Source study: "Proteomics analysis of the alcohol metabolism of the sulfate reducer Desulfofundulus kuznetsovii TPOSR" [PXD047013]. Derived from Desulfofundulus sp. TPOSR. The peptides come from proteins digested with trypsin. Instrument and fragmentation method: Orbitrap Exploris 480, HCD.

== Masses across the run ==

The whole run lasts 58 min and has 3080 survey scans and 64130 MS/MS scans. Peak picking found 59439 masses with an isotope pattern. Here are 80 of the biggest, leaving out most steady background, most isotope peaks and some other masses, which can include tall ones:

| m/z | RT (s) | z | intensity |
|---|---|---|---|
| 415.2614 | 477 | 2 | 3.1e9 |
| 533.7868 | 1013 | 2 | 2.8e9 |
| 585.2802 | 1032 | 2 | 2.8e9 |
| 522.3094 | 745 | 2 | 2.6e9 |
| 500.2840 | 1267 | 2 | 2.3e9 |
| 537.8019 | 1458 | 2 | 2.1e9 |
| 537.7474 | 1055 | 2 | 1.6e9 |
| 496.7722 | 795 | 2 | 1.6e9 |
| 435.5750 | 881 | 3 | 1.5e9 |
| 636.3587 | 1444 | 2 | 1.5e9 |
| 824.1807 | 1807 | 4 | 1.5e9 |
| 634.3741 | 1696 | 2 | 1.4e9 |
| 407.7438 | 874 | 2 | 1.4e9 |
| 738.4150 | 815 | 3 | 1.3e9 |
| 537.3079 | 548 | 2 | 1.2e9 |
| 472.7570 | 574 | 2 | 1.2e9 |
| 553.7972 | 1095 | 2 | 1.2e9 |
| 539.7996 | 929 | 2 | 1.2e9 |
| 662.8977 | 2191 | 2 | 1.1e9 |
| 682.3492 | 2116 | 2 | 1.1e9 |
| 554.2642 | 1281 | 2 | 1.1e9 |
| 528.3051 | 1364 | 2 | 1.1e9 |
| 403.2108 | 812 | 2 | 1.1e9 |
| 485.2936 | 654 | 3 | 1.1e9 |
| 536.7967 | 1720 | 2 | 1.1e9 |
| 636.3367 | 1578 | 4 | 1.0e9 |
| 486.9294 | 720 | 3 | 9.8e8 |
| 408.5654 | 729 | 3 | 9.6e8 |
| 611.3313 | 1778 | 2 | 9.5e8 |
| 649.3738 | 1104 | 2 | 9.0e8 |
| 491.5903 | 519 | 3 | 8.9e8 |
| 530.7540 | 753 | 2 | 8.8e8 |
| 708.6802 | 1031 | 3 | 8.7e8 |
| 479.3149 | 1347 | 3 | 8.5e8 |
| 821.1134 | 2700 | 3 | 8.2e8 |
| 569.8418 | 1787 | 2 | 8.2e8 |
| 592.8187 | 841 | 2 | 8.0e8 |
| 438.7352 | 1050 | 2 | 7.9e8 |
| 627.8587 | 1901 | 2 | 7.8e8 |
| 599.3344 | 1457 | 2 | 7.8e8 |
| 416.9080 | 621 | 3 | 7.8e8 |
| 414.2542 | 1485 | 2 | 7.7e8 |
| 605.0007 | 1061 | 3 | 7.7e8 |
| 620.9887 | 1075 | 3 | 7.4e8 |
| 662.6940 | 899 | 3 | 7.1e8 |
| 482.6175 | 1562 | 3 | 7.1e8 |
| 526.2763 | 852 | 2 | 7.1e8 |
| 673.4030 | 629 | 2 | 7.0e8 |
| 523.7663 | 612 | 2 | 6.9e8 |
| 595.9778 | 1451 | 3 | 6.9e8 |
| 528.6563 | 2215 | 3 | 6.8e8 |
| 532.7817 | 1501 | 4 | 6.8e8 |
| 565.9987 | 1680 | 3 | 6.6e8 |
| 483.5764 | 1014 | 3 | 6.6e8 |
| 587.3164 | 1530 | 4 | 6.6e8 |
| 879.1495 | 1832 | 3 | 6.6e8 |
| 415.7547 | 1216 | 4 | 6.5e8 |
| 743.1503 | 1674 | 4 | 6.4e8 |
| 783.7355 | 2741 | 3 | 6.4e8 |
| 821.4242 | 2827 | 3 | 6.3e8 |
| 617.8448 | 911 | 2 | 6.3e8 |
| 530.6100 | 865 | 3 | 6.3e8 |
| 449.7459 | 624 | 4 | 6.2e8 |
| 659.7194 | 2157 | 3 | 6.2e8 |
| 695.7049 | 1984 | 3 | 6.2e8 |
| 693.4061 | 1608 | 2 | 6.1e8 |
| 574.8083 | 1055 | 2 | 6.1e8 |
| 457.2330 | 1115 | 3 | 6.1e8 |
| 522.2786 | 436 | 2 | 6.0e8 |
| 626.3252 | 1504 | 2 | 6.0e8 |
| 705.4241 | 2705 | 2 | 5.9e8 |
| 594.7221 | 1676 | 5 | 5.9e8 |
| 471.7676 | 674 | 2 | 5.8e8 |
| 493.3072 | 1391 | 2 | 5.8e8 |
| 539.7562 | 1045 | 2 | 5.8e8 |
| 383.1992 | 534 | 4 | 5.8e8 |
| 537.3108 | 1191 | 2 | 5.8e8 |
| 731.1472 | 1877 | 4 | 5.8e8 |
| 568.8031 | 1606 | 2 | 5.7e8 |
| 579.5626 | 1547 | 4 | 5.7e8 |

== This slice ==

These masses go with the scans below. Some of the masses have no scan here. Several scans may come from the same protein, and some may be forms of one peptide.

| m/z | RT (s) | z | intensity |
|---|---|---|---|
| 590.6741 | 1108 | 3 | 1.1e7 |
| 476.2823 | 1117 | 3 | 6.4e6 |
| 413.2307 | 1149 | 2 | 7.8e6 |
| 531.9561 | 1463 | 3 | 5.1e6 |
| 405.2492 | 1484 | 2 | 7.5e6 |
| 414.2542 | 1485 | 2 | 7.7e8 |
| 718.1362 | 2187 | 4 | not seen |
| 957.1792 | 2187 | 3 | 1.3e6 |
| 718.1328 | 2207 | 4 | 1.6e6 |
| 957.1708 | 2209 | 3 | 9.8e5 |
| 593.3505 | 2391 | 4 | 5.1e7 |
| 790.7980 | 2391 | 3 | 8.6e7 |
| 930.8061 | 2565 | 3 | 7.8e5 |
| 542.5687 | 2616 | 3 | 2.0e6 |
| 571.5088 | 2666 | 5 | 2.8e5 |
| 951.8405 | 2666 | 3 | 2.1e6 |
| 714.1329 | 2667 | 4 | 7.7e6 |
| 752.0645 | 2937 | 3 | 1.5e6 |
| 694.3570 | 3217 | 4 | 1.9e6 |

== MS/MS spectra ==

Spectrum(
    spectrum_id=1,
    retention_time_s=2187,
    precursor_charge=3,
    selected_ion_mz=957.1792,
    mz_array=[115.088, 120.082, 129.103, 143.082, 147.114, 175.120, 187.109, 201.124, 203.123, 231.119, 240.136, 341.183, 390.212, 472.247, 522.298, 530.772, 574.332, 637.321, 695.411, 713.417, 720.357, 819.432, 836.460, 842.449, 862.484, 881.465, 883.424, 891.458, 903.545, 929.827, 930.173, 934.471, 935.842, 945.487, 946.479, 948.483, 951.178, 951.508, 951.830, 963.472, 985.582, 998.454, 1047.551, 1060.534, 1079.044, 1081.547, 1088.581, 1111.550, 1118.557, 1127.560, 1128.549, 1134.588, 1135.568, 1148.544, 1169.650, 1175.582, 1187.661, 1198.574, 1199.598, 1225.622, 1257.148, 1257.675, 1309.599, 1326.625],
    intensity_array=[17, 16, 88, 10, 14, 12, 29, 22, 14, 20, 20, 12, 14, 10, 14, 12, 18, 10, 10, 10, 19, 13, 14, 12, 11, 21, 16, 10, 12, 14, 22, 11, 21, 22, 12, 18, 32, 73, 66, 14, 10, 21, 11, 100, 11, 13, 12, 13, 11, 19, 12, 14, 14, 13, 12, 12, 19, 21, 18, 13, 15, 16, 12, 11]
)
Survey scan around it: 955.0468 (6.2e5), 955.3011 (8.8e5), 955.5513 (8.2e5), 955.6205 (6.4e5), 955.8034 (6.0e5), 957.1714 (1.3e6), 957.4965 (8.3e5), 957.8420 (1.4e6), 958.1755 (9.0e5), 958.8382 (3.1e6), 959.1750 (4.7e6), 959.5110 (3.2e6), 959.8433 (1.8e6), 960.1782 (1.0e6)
Peptide call: EVKDKIFDLVVEKQSIDVM[+15.9949]DDFLK
Match probability: 90%
Lower-ranked matches: n/a
From: Uncharacterized protein (SAMN02745219_03056, A0A1M6L4V5, Desulfofundulus thermosubterraneus)
Assigned peaks:
ion	m/z
y1	147.114
y4	522.298
y5	637.321
y7	883.424
y8	998.454
y9	1111.550
y10	1198.574
y11	1326.625
y15²⁺	891.458
y18²⁺	1079.044
y19²⁺	1135.568
y21²⁺	1257.148
b4	472.247
b6	713.417
b9	1088.581
b10	1187.661
b14²⁺	836.460
y1-H2O	129.103
y6-CH4SO	720.357
y7-CH4SO	819.432
y11-NH3	1309.599
b6-H2O	695.411
b10-H2O	1169.650
a2	201.124
prec-CH4SO³⁺	935.842
prec-H2O³⁺	951.178
prec-NH3³⁺	951.508
imm(F)	120.082

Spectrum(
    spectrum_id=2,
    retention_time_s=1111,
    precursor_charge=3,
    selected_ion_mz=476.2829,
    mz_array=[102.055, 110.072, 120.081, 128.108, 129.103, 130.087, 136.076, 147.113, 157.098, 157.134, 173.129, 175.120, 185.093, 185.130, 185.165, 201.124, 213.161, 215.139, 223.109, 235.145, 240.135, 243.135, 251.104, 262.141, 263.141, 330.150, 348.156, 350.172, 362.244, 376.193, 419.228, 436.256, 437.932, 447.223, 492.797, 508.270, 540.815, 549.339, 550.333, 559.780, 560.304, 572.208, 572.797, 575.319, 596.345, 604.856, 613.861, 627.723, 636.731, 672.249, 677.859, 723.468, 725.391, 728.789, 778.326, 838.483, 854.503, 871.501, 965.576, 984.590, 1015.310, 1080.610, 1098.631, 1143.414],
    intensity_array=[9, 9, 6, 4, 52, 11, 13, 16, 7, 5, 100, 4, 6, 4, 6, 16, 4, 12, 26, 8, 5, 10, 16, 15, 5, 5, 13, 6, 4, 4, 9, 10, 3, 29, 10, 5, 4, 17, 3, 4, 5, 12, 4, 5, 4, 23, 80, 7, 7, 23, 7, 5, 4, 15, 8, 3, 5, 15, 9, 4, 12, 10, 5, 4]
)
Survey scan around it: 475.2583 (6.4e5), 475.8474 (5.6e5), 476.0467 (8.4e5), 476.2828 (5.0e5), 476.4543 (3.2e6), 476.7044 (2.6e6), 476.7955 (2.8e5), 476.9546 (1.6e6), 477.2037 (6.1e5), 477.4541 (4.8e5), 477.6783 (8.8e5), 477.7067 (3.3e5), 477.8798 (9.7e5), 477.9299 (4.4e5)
Peptide call: SIELLPREVKDK
Match probability: 99%
Lower-ranked matches: n/a
From: Uncharacterized protein (SAMN02745219_03056, A0A1M6L4V5, Desulfofundulus thermosubterraneus)
Assigned peaks:
ion	m/z
y1	147.113
y2	262.141
y7	871.501
y7²⁺	436.256
y8	984.590
y8²⁺	492.797
y9²⁺	549.339
y10²⁺	613.861
b2	201.124
y1-H2O	129.103
y1-NH3	130.087
y10-H2O²⁺	604.856
a2	173.129
int IE-CO	215.139
int IE	243.135
imm(E)	102.055

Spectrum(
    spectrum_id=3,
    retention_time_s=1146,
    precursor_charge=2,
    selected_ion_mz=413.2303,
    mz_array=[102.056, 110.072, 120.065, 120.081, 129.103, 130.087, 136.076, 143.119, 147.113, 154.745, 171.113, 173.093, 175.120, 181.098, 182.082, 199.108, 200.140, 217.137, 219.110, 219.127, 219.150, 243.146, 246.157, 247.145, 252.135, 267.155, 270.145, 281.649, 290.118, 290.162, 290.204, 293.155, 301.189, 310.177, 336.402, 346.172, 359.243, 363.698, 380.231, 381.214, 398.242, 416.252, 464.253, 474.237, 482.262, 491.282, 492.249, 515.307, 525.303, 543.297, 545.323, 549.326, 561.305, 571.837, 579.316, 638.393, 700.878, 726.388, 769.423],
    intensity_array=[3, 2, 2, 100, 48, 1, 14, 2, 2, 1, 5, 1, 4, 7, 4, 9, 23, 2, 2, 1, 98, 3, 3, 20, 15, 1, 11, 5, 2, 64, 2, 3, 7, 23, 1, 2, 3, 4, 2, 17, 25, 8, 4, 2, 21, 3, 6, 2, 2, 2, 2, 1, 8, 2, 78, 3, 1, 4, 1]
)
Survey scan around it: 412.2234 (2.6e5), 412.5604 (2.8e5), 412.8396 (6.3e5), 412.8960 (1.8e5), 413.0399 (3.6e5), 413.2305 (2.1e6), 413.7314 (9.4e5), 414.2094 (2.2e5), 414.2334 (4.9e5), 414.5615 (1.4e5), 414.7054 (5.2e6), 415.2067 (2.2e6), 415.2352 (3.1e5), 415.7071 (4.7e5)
Peptide call: VFPTAKY
Match probability: 99%
Lower-ranked matches: n/a
From: Uncharacterized protein (SAMN02745219_03056, A0A1M6L4V5, Desulfofundulus thermosubterraneus)
Assigned peaks:
ion	m/z
y1	182.082
y2	310.177
y3	381.214
y4	482.262
y5	579.316
y5²⁺	290.162
y6	726.388
y6²⁺	363.698
b2	247.145
y4-H2O	464.253
y5-H2O	561.305
y5-NH3²⁺	281.649
a2	219.150
int PT-CO	171.113
int TA	173.093
int PT-H2O	181.098
int PT	199.108
int AK	200.140
int PTA-H2O	252.135
int PTA	270.145
int TAK	301.189
int PTAK	398.242
imm(F)	120.081
imm(Y)	136.076

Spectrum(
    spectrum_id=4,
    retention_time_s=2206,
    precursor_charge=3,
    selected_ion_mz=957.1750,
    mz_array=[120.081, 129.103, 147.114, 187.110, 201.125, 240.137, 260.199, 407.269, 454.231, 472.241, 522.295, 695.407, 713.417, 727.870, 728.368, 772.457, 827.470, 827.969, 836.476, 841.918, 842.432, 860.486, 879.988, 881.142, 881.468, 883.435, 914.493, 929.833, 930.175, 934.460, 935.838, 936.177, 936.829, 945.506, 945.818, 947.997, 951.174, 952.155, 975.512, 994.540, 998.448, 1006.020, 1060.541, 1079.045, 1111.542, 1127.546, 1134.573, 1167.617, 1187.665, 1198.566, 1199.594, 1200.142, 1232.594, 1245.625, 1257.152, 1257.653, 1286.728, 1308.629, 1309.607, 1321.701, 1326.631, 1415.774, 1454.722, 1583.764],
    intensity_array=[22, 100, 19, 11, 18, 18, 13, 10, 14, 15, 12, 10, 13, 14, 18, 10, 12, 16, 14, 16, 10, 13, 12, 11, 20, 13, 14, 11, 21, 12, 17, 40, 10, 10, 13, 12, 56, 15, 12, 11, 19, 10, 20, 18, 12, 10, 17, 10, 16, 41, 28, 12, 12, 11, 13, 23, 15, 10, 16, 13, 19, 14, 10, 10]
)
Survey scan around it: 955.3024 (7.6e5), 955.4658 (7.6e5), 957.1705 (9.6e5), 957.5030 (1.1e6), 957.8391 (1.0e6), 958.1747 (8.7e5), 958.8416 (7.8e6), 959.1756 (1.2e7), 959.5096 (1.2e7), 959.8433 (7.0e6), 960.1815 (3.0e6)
The same precursor as scan 1 and at about the same time. Shared peaks include scan 1's y4, y7, y8, y9, y10, y11, y18²⁺ and y21²⁺.
Peptide call: EVKDKIFDLVVEKQSIDVM[+15.9949]DDFLK
Match probability: 99%
Lower-ranked matches: n/a
From: Uncharacterized protein (SAMN02745219_03056, A0A1M6L4V5, Desulfofundulus thermosubterraneus)
Assigned peaks:
ion	m/z
y1	147.114
y2	260.199
y3	407.269
y4	522.295
y7	883.435
y8	998.448
y9	1111.542
y10	1198.566
y11	1326.631
y12	1454.722
y12²⁺	727.870
y13	1583.764
y14²⁺	841.918
y16²⁺	947.997
y18²⁺	1079.045
y21²⁺	1257.152
b4	472.241
b6	713.417
b7	860.486
b8	975.512
b10	1187.665
b11	1286.728
b12	1415.774
b14²⁺	836.476
b15²⁺	879.988
y1-H2O	129.103
y8-CH4SO	934.460
y10-CH4SO	1134.573
y11-H2O	1308.629
y11-NH3	1309.607
b4-H2O	454.231
b6-H2O	695.407
b14-H2O²⁺	827.470
b14-NH3²⁺	827.969
a2	201.125
prec-CH4SO³⁺	935.838
prec-H2O³⁺	951.174
imm(F)	120.081
y12²⁺ 13C	728.368
prec-CH4SO³⁺ 13C	936.177
y21²⁺ 13C	1257.653

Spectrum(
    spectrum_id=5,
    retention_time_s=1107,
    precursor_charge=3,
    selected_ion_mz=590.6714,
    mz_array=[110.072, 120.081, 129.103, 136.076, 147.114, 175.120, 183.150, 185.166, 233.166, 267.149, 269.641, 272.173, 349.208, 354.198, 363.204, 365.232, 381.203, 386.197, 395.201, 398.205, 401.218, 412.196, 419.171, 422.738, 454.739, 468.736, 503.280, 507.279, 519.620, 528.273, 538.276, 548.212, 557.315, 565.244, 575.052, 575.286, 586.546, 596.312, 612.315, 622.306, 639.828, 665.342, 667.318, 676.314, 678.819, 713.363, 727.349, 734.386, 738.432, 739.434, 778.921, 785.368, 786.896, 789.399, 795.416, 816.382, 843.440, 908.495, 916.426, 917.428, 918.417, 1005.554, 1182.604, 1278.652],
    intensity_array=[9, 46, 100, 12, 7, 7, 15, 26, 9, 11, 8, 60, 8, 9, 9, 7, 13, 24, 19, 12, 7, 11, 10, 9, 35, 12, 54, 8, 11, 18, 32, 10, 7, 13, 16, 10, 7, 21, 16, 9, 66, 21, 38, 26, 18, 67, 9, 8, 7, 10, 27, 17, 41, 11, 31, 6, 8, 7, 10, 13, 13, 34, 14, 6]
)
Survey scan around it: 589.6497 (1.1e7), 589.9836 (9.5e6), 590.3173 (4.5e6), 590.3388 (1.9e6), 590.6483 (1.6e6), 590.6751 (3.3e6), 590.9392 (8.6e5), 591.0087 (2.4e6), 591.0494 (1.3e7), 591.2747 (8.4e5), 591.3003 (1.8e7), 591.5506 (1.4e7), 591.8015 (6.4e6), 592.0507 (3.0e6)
Peptide call: VLKVFPTAKYDSATTK isolated at M+1
Match probability: 95%
Lower-ranked matches: n/a
From: Uncharacterized protein (SAMN02745219_03056, A0A1M6L4V5, Desulfofundulus thermosubterraneus)
Assigned peaks:
ion	m/z
y1	147.114
y3	349.208
y5	507.279
y6	622.306
y7	785.368
y11	1182.604
y12²⁺	665.342
y14²⁺	778.921
y14³⁺	519.620
y15³⁺	557.315
y1-H2O	129.103
a2	185.166
imm(F)	120.081
imm(Y)	136.076

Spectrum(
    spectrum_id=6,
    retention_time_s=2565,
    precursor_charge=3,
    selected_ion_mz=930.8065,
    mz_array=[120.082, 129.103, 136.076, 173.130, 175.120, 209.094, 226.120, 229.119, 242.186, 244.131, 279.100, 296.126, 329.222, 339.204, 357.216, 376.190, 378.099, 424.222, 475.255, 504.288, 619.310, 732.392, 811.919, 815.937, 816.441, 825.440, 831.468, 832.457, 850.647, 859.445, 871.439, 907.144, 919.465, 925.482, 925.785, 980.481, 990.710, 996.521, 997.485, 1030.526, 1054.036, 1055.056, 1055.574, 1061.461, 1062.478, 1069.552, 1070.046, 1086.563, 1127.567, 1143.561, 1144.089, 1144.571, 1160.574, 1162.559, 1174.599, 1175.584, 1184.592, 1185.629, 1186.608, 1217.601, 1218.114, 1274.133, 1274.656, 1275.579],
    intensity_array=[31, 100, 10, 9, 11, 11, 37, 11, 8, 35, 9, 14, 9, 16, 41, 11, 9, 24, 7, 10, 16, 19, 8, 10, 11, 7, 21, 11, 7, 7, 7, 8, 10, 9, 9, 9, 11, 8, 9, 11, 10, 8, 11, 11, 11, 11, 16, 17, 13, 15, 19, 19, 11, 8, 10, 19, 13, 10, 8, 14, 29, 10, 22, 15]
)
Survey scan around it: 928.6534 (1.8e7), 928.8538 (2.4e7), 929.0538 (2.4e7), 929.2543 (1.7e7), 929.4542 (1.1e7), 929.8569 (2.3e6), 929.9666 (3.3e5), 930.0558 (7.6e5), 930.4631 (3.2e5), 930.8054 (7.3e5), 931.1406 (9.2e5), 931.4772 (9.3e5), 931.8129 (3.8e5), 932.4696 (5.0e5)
Peptide call: DKIFDLVVEKQSIDVM[+15.9949]DDFLKNY
Match probability: 99%
Lower-ranked matches: n/a
From: Uncharacterized protein (SAMN02745219_03056, A0A1M6L4V5, Desulfofundulus thermosubterraneus)
Assigned peaks:
ion	m/z
y2	296.126
y3	424.222
y8	1061.461
y10	1275.579
y16²⁺	980.481
y18²⁺	1086.563
y19²⁺	1144.089
y20²⁺	1217.601
y21²⁺	1274.133
b2	244.131
b3	357.216
b4	504.288
b5	619.310
b6	732.392
b7	831.468
b14²⁺	815.937
b17²⁺	996.521
b18²⁺	1054.036
b19²⁺	1127.567
y2-NH3	279.100
b2-H2O	226.120
b3-H2O	339.204
b20-NH3²⁺	1175.584
a3	329.222
int DL	229.119
int KI	242.186
int IFD	376.190
int M[+15.9949]DD	378.099
imm(F)	120.082
imm(Y)	136.076
b14²⁺ 13C	816.441

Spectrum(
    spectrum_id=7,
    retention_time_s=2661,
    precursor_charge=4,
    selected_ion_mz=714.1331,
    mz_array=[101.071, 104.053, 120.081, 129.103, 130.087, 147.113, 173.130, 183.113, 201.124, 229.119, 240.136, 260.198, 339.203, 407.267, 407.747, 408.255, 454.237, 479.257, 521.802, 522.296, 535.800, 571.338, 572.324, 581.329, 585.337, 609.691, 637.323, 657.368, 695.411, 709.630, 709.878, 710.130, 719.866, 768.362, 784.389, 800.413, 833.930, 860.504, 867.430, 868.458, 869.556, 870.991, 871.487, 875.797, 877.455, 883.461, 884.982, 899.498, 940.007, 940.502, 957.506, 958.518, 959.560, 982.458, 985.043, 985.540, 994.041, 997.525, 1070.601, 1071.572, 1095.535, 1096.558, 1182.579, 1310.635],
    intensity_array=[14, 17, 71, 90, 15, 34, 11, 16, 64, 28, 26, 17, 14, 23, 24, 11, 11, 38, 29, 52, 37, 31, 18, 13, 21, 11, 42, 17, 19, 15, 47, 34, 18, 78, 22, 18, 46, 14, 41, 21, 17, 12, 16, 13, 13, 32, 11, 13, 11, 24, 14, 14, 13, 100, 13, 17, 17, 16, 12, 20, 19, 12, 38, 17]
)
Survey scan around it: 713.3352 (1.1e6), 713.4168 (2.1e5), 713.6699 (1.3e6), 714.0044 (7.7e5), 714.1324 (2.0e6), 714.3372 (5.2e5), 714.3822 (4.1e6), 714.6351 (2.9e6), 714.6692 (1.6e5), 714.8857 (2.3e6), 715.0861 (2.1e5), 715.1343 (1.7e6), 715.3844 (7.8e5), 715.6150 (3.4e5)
Relative to scan 4, the neutral mass is about 16.00 Da lighter. Shared peaks include that scan's b7, y1, y2, y3 and y4. Moved by the same mass: scan 4's y7 to 867.430, y8 to 982.458, y9 to 1095.535, y10 to 1182.579, y11 to 1310.635.
Peptide call: EVKDKIFDLVVEKQSIDVMDDFLK
Match probability: 99%
Lower-ranked matches: n/a
From: Uncharacterized protein (SAMN02745219_03056, A0A1M6L4V5, Desulfofundulus thermosubterraneus)
Assigned peaks:
ion	m/z
y1	147.113
y2	260.198
y3	407.267
y4	522.296
y5	637.323
y6	768.362
y7	867.430
y8	982.458
y9	1095.535
y10	1182.579
y11	1310.635
y12²⁺	719.866
y13²⁺	784.389
y14²⁺	833.930
y15²⁺	883.461
y16²⁺	940.007
y17²⁺	997.525
y22³⁺	875.797
b2	229.119
b7	860.504
b17²⁺	994.041
y1-H2O	129.103
y1-NH3	130.087
b3-H2O	339.203
b4-H2O	454.237
b6-H2O	695.411
b8-H2O	957.506
b8-H2O²⁺	479.257
b9-H2O	1070.601
b9-NH3	1071.572
b9-H2O²⁺	535.800
b10-H2O²⁺	585.337
b15-H2O²⁺	870.991
b15-NH3²⁺	871.487
b17-H2O²⁺	985.043
b17-NH3²⁺	985.540
a2	201.124
prec-H2O⁴⁺	709.630
prec-NH3⁴⁺	709.878
imm(Q)	101.071
imm(M)	104.053
imm(F)	120.081
prec-NH3⁴⁺ 13C	710.130
y16²⁺ 13C	940.502
b8-H2O 13C	958.518

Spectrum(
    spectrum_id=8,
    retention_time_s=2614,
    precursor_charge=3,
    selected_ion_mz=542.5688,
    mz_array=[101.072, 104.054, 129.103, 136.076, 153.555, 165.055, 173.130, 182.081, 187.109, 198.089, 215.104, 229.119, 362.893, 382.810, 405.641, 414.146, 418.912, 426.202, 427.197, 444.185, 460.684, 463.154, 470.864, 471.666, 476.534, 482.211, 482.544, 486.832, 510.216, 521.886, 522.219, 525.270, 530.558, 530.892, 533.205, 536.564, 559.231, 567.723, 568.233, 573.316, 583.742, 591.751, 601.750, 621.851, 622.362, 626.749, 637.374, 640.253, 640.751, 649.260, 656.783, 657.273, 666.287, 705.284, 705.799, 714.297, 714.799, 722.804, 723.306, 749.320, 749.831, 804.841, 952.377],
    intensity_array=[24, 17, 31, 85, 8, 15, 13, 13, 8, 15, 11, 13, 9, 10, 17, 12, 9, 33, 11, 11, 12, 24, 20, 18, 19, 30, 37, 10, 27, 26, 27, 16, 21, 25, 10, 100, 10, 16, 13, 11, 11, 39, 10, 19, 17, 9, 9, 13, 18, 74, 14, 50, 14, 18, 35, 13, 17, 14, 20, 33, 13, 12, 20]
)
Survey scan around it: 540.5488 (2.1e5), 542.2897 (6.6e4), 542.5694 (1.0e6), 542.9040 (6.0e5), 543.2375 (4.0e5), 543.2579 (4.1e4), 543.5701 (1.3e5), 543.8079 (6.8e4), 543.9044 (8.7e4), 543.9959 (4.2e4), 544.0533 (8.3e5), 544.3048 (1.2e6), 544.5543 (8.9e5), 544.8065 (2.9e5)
Peptide call: QSIDVMDDFLKNY with a calcium ion in place of two protons (+37.947 Da); the site is not settled
Match probability: 90%
Lower-ranked matches: n/a
From: Uncharacterized protein (SAMN02745219_03056, A0A1M6L4V5, Desulfofundulus thermosubterraneus)
Assigned peaks:
ion	m/z
y1	182.081
y7	952.377
y9²⁺	591.751
y10²⁺	649.260
y11²⁺	705.799
y12²⁺	749.320
b12²⁺	722.804
y8-H2O²⁺	533.205
y10-H2O²⁺	640.253
y10-NH3²⁺	640.751
b2-H2O	198.089
b4-H2O	426.202
b5-H2O	525.270
b11-H2O²⁺	656.783
b11-NH3²⁺	657.273
b12-NH3²⁺	714.297
a1	101.072
prec-H2O³⁺	536.564
int DV-CO	187.109
int DV	215.104
int ID	229.119
imm(M)	104.054
imm(Y)	136.076
b12-NH3²⁺ 13C	714.799
b12²⁺ 13C	723.306

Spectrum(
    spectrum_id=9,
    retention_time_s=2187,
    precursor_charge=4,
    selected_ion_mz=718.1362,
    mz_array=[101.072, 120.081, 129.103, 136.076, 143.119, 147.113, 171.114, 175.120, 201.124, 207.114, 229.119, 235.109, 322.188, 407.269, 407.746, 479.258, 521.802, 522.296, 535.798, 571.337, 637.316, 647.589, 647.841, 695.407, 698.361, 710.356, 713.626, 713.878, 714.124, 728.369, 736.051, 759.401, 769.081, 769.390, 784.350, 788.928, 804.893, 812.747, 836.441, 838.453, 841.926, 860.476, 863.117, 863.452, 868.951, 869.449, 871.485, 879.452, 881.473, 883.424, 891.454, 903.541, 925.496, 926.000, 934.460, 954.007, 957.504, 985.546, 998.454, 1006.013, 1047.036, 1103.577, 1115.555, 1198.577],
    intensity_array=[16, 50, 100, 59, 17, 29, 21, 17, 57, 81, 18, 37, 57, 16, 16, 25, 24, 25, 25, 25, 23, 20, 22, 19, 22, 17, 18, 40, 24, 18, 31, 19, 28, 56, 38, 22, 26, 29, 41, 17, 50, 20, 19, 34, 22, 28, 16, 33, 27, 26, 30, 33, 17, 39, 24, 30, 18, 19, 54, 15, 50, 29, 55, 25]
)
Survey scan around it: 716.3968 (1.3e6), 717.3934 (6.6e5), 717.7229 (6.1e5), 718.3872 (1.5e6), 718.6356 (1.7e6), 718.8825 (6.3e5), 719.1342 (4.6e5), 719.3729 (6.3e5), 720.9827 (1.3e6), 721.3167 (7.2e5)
Same neutral mass as scan 1, at another charge and at about the same time. The peaks in common include that scan's y1, y4, y5, y7, y8, y10 and y15²⁺.
Peptide call: EVKDKIFDLVVEKQSIDVM[+15.9949]DDFLK
Match probability: 90%
Lower-ranked matches: n/a
From: Uncharacterized protein (SAMN02745219_03056, A0A1M6L4V5, Desulfofundulus thermosubterraneus)
Assigned peaks:
ion	m/z
y1	147.113
y3	407.269
y4	522.296
y5	637.316
y6	784.350
y7	883.424
y8	998.454
y10	1198.577
y14²⁺	841.926
y15²⁺	891.454
b2	229.119
b7	860.476
y1-H2O	129.103
y8-CH4SO	934.460
b6-H2O	695.407
b8-H2O	957.504
b8-H2O²⁺	479.258
b9-H2O²⁺	535.798
b15-NH3²⁺	871.485
b17-NH3²⁺	985.546
a2	201.124
prec-H2O⁴⁺	713.626
prec-NH3⁴⁺	713.878
imm(Q)	101.072
imm(F)	120.081
prec-NH3⁴⁺ 13C	714.124

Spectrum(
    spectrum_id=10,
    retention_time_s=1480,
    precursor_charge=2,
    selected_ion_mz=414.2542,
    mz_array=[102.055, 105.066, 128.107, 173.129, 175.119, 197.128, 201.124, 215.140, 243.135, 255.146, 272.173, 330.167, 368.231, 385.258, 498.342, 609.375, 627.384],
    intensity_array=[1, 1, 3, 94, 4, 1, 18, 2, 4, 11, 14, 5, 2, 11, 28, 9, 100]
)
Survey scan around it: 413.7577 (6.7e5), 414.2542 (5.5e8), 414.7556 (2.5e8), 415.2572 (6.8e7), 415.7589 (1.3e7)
Against scan 2, the neutral mass is about 599.33 Da lighter. Shared peaks include that scan's b2. Moved by the same mass: that scan's y7 to 272.173 (y2 here), y8 to 385.258 (y3 here).
Peptide call: SIELLPR
Match probability: 99%
Lower-ranked matches: n/a
From: Uncharacterized protein (SAMN02745219_03056, A0A1M6L4V5, Desulfofundulus thermosubterraneus)
Assigned peaks:
ion	m/z
y1	175.119
y2	272.173
y3	385.258
y4	498.342
y5	627.384
b2	201.124
b3	330.167
y2-NH3	255.146
y3-NH3	368.231
y5-H2O	609.375
a2	173.129
int IE-CO	215.140
int IE	243.135
imm(E)	102.055

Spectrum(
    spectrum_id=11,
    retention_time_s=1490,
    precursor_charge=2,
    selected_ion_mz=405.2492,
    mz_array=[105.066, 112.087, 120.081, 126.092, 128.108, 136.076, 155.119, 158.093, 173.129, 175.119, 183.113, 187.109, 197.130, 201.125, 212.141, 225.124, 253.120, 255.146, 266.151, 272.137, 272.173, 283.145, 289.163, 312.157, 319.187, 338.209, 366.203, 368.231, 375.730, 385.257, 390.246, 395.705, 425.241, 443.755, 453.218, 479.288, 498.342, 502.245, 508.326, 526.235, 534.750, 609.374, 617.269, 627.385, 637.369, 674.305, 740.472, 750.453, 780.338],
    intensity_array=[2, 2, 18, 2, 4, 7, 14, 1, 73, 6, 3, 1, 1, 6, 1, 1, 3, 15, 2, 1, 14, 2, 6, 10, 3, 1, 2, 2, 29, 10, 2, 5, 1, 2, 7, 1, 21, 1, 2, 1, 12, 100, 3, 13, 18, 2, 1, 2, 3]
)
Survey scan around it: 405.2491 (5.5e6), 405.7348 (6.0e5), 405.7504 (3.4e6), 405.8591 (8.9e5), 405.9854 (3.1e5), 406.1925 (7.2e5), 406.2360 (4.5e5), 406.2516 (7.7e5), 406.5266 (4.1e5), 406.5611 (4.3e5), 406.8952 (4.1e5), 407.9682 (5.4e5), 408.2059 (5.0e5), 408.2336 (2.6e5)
Compared with scan 10, the neutral mass is about 18.01 Da lighter. Shared peaks include scan 10's b2, y1, y2, y3 and y4. Moved by the same mass: scan 10's b3 to 312.157, y5 to 609.374.
Peptide call: SIE[-18.0106]LLPR
Match probability: 60%
Lower-ranked matches: S[-18.0106]IELLPR, probability 25%
From: Uncharacterized protein (SAMN02745219_03056, A0A1M6L4V5, Desulfofundulus thermosubterraneus)
Assigned peaks for the first candidate:
ion	m/z
y1	175.119
y2	272.173
y3	385.257
y4	498.342
y5	609.374
b2	201.125
b3	312.157
b4	425.241
y1-NH3	158.093
y2-NH3	255.146
y3-NH3	368.231
b2-H2O	183.113
a2	173.129
int IE[-18.0106]-CO	197.130
int IE[-18.0106]	225.124
int IE[-18.0106]L	338.209
imm(R-NH3)	112.087

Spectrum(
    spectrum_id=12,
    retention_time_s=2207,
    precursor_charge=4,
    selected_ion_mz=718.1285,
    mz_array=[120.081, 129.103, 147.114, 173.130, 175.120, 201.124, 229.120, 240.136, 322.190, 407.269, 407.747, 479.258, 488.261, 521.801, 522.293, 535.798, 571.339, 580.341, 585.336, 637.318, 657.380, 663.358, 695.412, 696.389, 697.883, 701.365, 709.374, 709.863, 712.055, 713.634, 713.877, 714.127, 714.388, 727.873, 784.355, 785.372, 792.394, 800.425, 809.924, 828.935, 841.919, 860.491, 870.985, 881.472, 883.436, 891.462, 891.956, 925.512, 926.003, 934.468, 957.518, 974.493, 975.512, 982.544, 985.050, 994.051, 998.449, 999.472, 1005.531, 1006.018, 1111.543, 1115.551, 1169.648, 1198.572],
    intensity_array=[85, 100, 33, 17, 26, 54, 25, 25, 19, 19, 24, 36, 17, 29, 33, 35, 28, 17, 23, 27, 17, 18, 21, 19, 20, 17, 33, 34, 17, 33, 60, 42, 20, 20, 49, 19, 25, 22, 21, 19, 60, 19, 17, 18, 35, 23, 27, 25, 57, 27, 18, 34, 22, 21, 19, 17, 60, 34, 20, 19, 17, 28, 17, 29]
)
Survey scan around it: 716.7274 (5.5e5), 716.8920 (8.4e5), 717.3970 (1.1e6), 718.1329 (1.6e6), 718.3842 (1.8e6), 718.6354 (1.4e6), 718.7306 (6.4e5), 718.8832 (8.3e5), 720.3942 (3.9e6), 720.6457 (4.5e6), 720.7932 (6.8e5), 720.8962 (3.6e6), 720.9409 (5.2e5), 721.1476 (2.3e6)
The same neutral mass as scan 4, in a different charge state and at about the same time. The peaks in common include that scan's y3, y4, y7, y8, y9, y10, y12²⁺ and y14²⁺.
Peptide call: EVKDKIFDLVVEKQSIDVM[+15.9949]DDFLK
Match probability: 99%
Lower-ranked matches: n/a
From: Uncharacterized protein (SAMN02745219_03056, A0A1M6L4V5, Desulfofundulus thermosubterraneus)
Assigned peaks:
ion	m/z
y1	147.114
y3	407.269
y4	522.293
y5	637.318
y6	784.355
y7	883.436
y8	998.449
y9	1111.543
y10	1198.572
y12²⁺	727.873
y13²⁺	792.394
y14²⁺	841.919
y15²⁺	891.462
y17²⁺	1005.531
b2	229.120
b7	860.491
b8	975.512
b8²⁺	488.261
b17²⁺	994.051
y1-H2O	129.103
y14-CH4SO²⁺	809.924
b6-H2O	695.412
b6-NH3	696.389
b8-H2O	957.518
b8-H2O²⁺	479.258
b9-H2O²⁺	535.798
b10-H2O	1169.648
b10-H2O²⁺	585.336
b15-H2O²⁺	870.985
b17-H2O²⁺	985.050
a2	201.124
prec-H2O⁴⁺	713.634
prec-NH3⁴⁺	713.877
imm(F)	120.081
prec-NH3⁴⁺ 13C	714.127
y15²⁺ 13C	891.956

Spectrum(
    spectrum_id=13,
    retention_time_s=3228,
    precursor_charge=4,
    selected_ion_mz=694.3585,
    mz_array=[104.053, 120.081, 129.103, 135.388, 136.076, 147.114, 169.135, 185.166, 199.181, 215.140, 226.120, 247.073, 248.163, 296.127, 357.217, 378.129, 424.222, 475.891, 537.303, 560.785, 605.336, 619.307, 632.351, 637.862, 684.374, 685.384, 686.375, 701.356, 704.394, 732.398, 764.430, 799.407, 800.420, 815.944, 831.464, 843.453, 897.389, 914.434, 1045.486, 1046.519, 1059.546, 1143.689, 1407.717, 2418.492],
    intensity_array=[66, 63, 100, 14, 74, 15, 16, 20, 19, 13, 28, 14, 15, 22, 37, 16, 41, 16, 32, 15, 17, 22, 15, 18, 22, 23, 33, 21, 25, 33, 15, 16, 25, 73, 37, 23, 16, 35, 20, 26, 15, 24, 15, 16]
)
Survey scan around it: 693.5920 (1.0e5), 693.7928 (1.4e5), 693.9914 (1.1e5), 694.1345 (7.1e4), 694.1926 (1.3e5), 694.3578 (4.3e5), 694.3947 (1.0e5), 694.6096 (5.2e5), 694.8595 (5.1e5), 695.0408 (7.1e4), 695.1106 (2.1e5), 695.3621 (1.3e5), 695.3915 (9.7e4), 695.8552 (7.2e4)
Against scan 6, this peptide measures about 15.99 Da lighter. Shared peaks include that scan's b3, b5, b6, b7, b14²⁺, y2 and y3. Shifted by that mass: scan 6's y8 to 1045.486.
Peptide call: DKIFDLVVEKQSIDVMDDFLKNY
Match probability: 98%
Lower-ranked matches: n/a
From: Uncharacterized protein (SAMN02745219_03056, A0A1M6L4V5, Desulfofundulus thermosubterraneus)
Assigned peaks:
ion	m/z
y2	296.127
y3	424.222
y4	537.303
y5	684.374
y6	799.407
y7	914.434
y8	1045.486
b3	357.217
b5	619.307
b6	732.398
b7	831.464
b14²⁺	815.944
b2-H2O	226.120
int DDF	378.129
imm(M)	104.053
imm(F)	120.081
imm(Y)	136.076

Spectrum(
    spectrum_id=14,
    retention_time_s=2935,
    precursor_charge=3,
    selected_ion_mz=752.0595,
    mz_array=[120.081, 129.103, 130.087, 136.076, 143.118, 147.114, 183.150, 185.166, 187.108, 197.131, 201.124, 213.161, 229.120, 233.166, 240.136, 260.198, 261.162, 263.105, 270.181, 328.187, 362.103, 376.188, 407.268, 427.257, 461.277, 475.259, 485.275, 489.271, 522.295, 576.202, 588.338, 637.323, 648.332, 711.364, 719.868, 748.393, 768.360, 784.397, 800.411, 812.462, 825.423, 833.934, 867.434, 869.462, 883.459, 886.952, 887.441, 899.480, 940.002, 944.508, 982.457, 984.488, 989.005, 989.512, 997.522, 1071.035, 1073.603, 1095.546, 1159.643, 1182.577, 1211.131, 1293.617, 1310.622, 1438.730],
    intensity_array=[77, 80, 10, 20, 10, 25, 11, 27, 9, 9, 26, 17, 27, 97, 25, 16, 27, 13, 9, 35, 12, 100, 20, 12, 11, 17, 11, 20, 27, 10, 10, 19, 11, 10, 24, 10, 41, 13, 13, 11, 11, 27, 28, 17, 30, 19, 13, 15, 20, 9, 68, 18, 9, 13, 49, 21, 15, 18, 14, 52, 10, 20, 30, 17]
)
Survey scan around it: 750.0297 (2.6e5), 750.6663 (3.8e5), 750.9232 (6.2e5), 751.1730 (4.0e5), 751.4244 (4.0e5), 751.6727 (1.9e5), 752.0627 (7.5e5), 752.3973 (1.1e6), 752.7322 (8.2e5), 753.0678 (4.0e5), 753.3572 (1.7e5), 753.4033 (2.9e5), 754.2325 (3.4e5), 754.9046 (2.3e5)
Against scan 7, this peptide measures about 599.35 Da lighter. Recurring here: scan 7's y9, y10, y12²⁺, y13²⁺, y14²⁺, y15²⁺, y16²⁺ and y17²⁺. Moved by the same mass: that scan's b7 to 261.162 (b2 here).
Peptide call: IFDLVVEKQSIDVMDDFLK
Match probability: 90%
Lower-ranked matches: n/a
From: Uncharacterized protein (SAMN02745219_03056, A0A1M6L4V5, Desulfofundulus thermosubterraneus)
Assigned peaks:
ion	m/z
y1	147.114
y2	260.198
y3	407.268
y4	522.295
y5	637.323
y6	768.360
y7	867.434
y8	982.457
y9	1095.546
y10	1182.577
y12	1438.730
y12²⁺	719.868
y13²⁺	784.397
y14²⁺	833.934
y15²⁺	883.459
y16²⁺	940.002
y17²⁺	997.522
b2	261.162
b3	376.188
b4	489.271
b5	588.338
b10	1159.643
y1-H2O	129.103
y1-NH3	130.087
y11-NH3	1293.617
y12-NH3²⁺	711.364
a2	233.166
a4	461.277
int LV-CO	185.166
int SI	201.124
int LV	213.161
int DL	229.120
int FD	263.105
int DLV	328.187
int MDD	362.103
int DLVV	427.257
int FDLV	475.259
int VEKQ	485.275
imm(F)	120.081

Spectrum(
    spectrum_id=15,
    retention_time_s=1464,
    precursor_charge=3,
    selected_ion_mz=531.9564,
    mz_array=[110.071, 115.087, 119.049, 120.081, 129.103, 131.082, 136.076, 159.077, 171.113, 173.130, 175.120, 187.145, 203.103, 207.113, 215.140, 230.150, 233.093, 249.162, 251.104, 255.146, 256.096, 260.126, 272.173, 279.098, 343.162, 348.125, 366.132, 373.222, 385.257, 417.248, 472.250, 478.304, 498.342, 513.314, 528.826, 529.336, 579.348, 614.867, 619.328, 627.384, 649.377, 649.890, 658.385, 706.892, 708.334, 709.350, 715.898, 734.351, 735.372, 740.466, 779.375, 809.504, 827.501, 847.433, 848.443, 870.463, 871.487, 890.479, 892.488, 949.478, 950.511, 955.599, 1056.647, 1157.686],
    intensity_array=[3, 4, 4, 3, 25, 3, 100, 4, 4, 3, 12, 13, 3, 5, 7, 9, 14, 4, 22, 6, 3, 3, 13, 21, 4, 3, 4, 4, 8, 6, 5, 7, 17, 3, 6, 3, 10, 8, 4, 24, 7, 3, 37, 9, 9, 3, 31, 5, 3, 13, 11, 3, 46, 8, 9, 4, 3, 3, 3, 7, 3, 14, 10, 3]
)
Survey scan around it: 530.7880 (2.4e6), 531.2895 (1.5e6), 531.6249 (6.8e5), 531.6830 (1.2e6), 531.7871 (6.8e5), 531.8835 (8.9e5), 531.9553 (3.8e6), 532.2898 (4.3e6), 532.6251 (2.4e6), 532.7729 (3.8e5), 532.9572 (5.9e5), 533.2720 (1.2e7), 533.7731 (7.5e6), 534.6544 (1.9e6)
Relative to scan 10, this peptide measures about 766.35 Da heavier. The peaks in common include that scan's y1, y2, y3, y4 and y5.
Peptide call: YDSATTKSIELLPR
Match probability: 99%
Lower-ranked matches: n/a
From: Uncharacterized protein (SAMN02745219_03056, A0A1M6L4V5, Desulfofundulus thermosubterraneus)
Assigned peaks:
ion	m/z
y1	175.120
y2	272.173
y3	385.257
y4	498.342
y5	627.384
y6	740.466
y7	827.501
y8	955.599
y8²⁺	478.304
y9	1056.647
y9²⁺	528.826
y10	1157.686
y10²⁺	579.348
y11²⁺	614.867
y12²⁺	658.385
y13²⁺	715.898
b2	279.098
b3	366.132
y2-NH3	255.146
y12-H2O²⁺	649.377
y13-H2O²⁺	706.892
b3-H2O	348.125
a2	251.104
int SA-CO	131.082
int SA	159.077
int TT	203.103
int TK	230.150
int SAT	260.126
imm(Y)	136.076

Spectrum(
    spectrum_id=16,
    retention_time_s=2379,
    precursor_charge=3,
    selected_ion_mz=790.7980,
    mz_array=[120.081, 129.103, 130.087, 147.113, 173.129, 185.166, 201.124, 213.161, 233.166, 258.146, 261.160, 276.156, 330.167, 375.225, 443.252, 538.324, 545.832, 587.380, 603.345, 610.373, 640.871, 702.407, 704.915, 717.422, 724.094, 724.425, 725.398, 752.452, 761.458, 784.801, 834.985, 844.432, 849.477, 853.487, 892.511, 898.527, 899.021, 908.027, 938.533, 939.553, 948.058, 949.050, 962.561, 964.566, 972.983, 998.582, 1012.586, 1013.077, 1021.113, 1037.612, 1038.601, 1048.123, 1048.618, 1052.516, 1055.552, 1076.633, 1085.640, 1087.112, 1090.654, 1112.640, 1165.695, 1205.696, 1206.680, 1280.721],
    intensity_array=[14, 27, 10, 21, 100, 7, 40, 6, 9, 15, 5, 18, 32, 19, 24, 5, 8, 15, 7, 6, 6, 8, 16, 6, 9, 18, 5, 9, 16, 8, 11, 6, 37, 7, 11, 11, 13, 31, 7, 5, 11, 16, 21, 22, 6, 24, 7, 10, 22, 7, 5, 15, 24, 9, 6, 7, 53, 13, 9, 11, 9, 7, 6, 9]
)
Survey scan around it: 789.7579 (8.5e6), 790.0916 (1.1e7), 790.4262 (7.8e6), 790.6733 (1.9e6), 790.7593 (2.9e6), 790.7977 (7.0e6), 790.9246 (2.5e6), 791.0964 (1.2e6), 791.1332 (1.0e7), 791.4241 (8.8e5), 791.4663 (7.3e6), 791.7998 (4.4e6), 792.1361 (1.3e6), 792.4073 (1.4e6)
Compared with scan 2, this peptide measures about 943.55 Da heavier. Recurring here: that scan's b2 and y1. Moved by the same mass, divided by the ion's charge: that scan's y2 to 1205.696 (y10 here), y7²⁺ to 908.027 (y15²⁺ here), y8²⁺ to 964.566 (y16²⁺ here), y9²⁺ to 1021.113 (y17²⁺ here), y10²⁺ to 1085.640 (y18²⁺ here).
Peptide call: SIELLPREVKDKIFDLVVEK
Match probability: 99%
Lower-ranked matches: n/a
From: Uncharacterized protein (SAMN02745219_03056, A0A1M6L4V5, Desulfofundulus thermosubterraneus)
Assigned peaks:
ion	m/z
y1	147.113
y2	276.156
y3	375.225
y5	587.380
y6	702.407
y7	849.477
y8	962.561
y9	1090.654
y9²⁺	545.832
y10	1205.696
y10²⁺	603.345
y15²⁺	908.027
y16²⁺	964.566
y17²⁺	1021.113
y18²⁺	1085.640
y18³⁺	724.094
b2	201.124
b3	330.167
b4	443.252
b8	938.533
b9	1037.612
b10	1165.695
b11	1280.721
b11²⁺	640.871
b12²⁺	704.915
b13²⁺	761.458
b14²⁺	834.985
b15²⁺	892.511
b16²⁺	949.050
b17²⁺	998.582
b18²⁺	1048.123
b19²⁺	1112.640
y1-H2O	129.103
y1-NH3	130.087
y2-H2O	258.146
y15-H2O²⁺	899.021
y18-H2O²⁺	1076.633
b5-H2O	538.324
b13-H2O²⁺	752.452
a2	173.129
prec-H2O³⁺	784.801
int LV-CO	185.166
int LV	213.161
int IF-CO	233.166
int IF	261.160
int PREVK	610.373
int PREVKD	725.398
imm(F)	120.081
y18³⁺ 13C	724.425
b18²⁺ 13C	1048.618

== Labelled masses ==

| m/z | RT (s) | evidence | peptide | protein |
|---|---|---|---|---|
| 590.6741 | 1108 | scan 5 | VLKVFPTAKYDSATTK isolated at M+1 | Uncharacterized protein (A0A1M6L4V5) |
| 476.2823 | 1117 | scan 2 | SIELLPREVKDK | Uncharacterized protein (A0A1M6L4V5) |
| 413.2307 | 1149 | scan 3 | VFPTAKY | Uncharacterized protein (A0A1M6L4V5) |
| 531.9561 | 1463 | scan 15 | YDSATTKSIELLPR | Uncharacterized protein (A0A1M6L4V5) |
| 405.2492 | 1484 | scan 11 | SIE[-18.0106]LLPR (site uncertain) | Uncharacterized protein (A0A1M6L4V5) |
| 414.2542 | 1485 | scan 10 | SIELLPR | Uncharacterized protein (A0A1M6L4V5) |
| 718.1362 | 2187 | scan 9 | EVKDKIFDLVVEKQSIDVM[+15.9949]DDFLK | Uncharacterized protein (A0A1M6L4V5) |
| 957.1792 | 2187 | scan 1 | EVKDKIFDLVVEKQSIDVM[+15.9949]DDFLK | Uncharacterized protein (A0A1M6L4V5) |
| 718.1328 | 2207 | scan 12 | EVKDKIFDLVVEKQSIDVM[+15.9949]DDFLK | Uncharacterized protein (A0A1M6L4V5) |
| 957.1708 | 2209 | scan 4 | EVKDKIFDLVVEKQSIDVM[+15.9949]DDFLK | Uncharacterized protein (A0A1M6L4V5) |
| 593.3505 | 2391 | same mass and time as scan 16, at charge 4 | SIELLPREVKDKIFDLVVEK | Uncharacterized protein (A0A1M6L4V5) |
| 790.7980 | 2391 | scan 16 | SIELLPREVKDKIFDLVVEK | Uncharacterized protein (A0A1M6L4V5) |
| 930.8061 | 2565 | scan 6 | DKIFDLVVEKQSIDVM[+15.9949]DDFLKNY | Uncharacterized protein (A0A1M6L4V5) |
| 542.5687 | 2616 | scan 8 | QSIDVMDDFLKNY with a calcium ion in place of two protons (+37.947 Da) (unlocalised) | Uncharacterized protein (A0A1M6L4V5) |
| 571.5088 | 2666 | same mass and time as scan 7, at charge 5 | EVKDKIFDLVVEKQSIDVMDDFLK | Uncharacterized protein (A0A1M6L4V5) |
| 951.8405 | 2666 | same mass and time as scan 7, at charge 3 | EVKDKIFDLVVEKQSIDVMDDFLK | Uncharacterized protein (A0A1M6L4V5) |
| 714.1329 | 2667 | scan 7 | EVKDKIFDLVVEKQSIDVMDDFLK | Uncharacterized protein (A0A1M6L4V5) |
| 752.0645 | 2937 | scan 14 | IFDLVVEKQSIDVMDDFLK | Uncharacterized protein (A0A1M6L4V5) |
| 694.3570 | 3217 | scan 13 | DKIFDLVVEKQSIDVMDDFLKNY | Uncharacterized protein (A0A1M6L4V5) |

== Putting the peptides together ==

- Scans 1, 2, 3, 4, 5, 6, 7, 8, 9, 10, 11, 12, 13, 14, 15 and 16: 10 peptides of Uncharacterized protein (SAMN02745219_03056, A0A1M6L4V5, Desulfofundulus thermosubterraneus). These scans cover residues 48-96 of its 96 residues.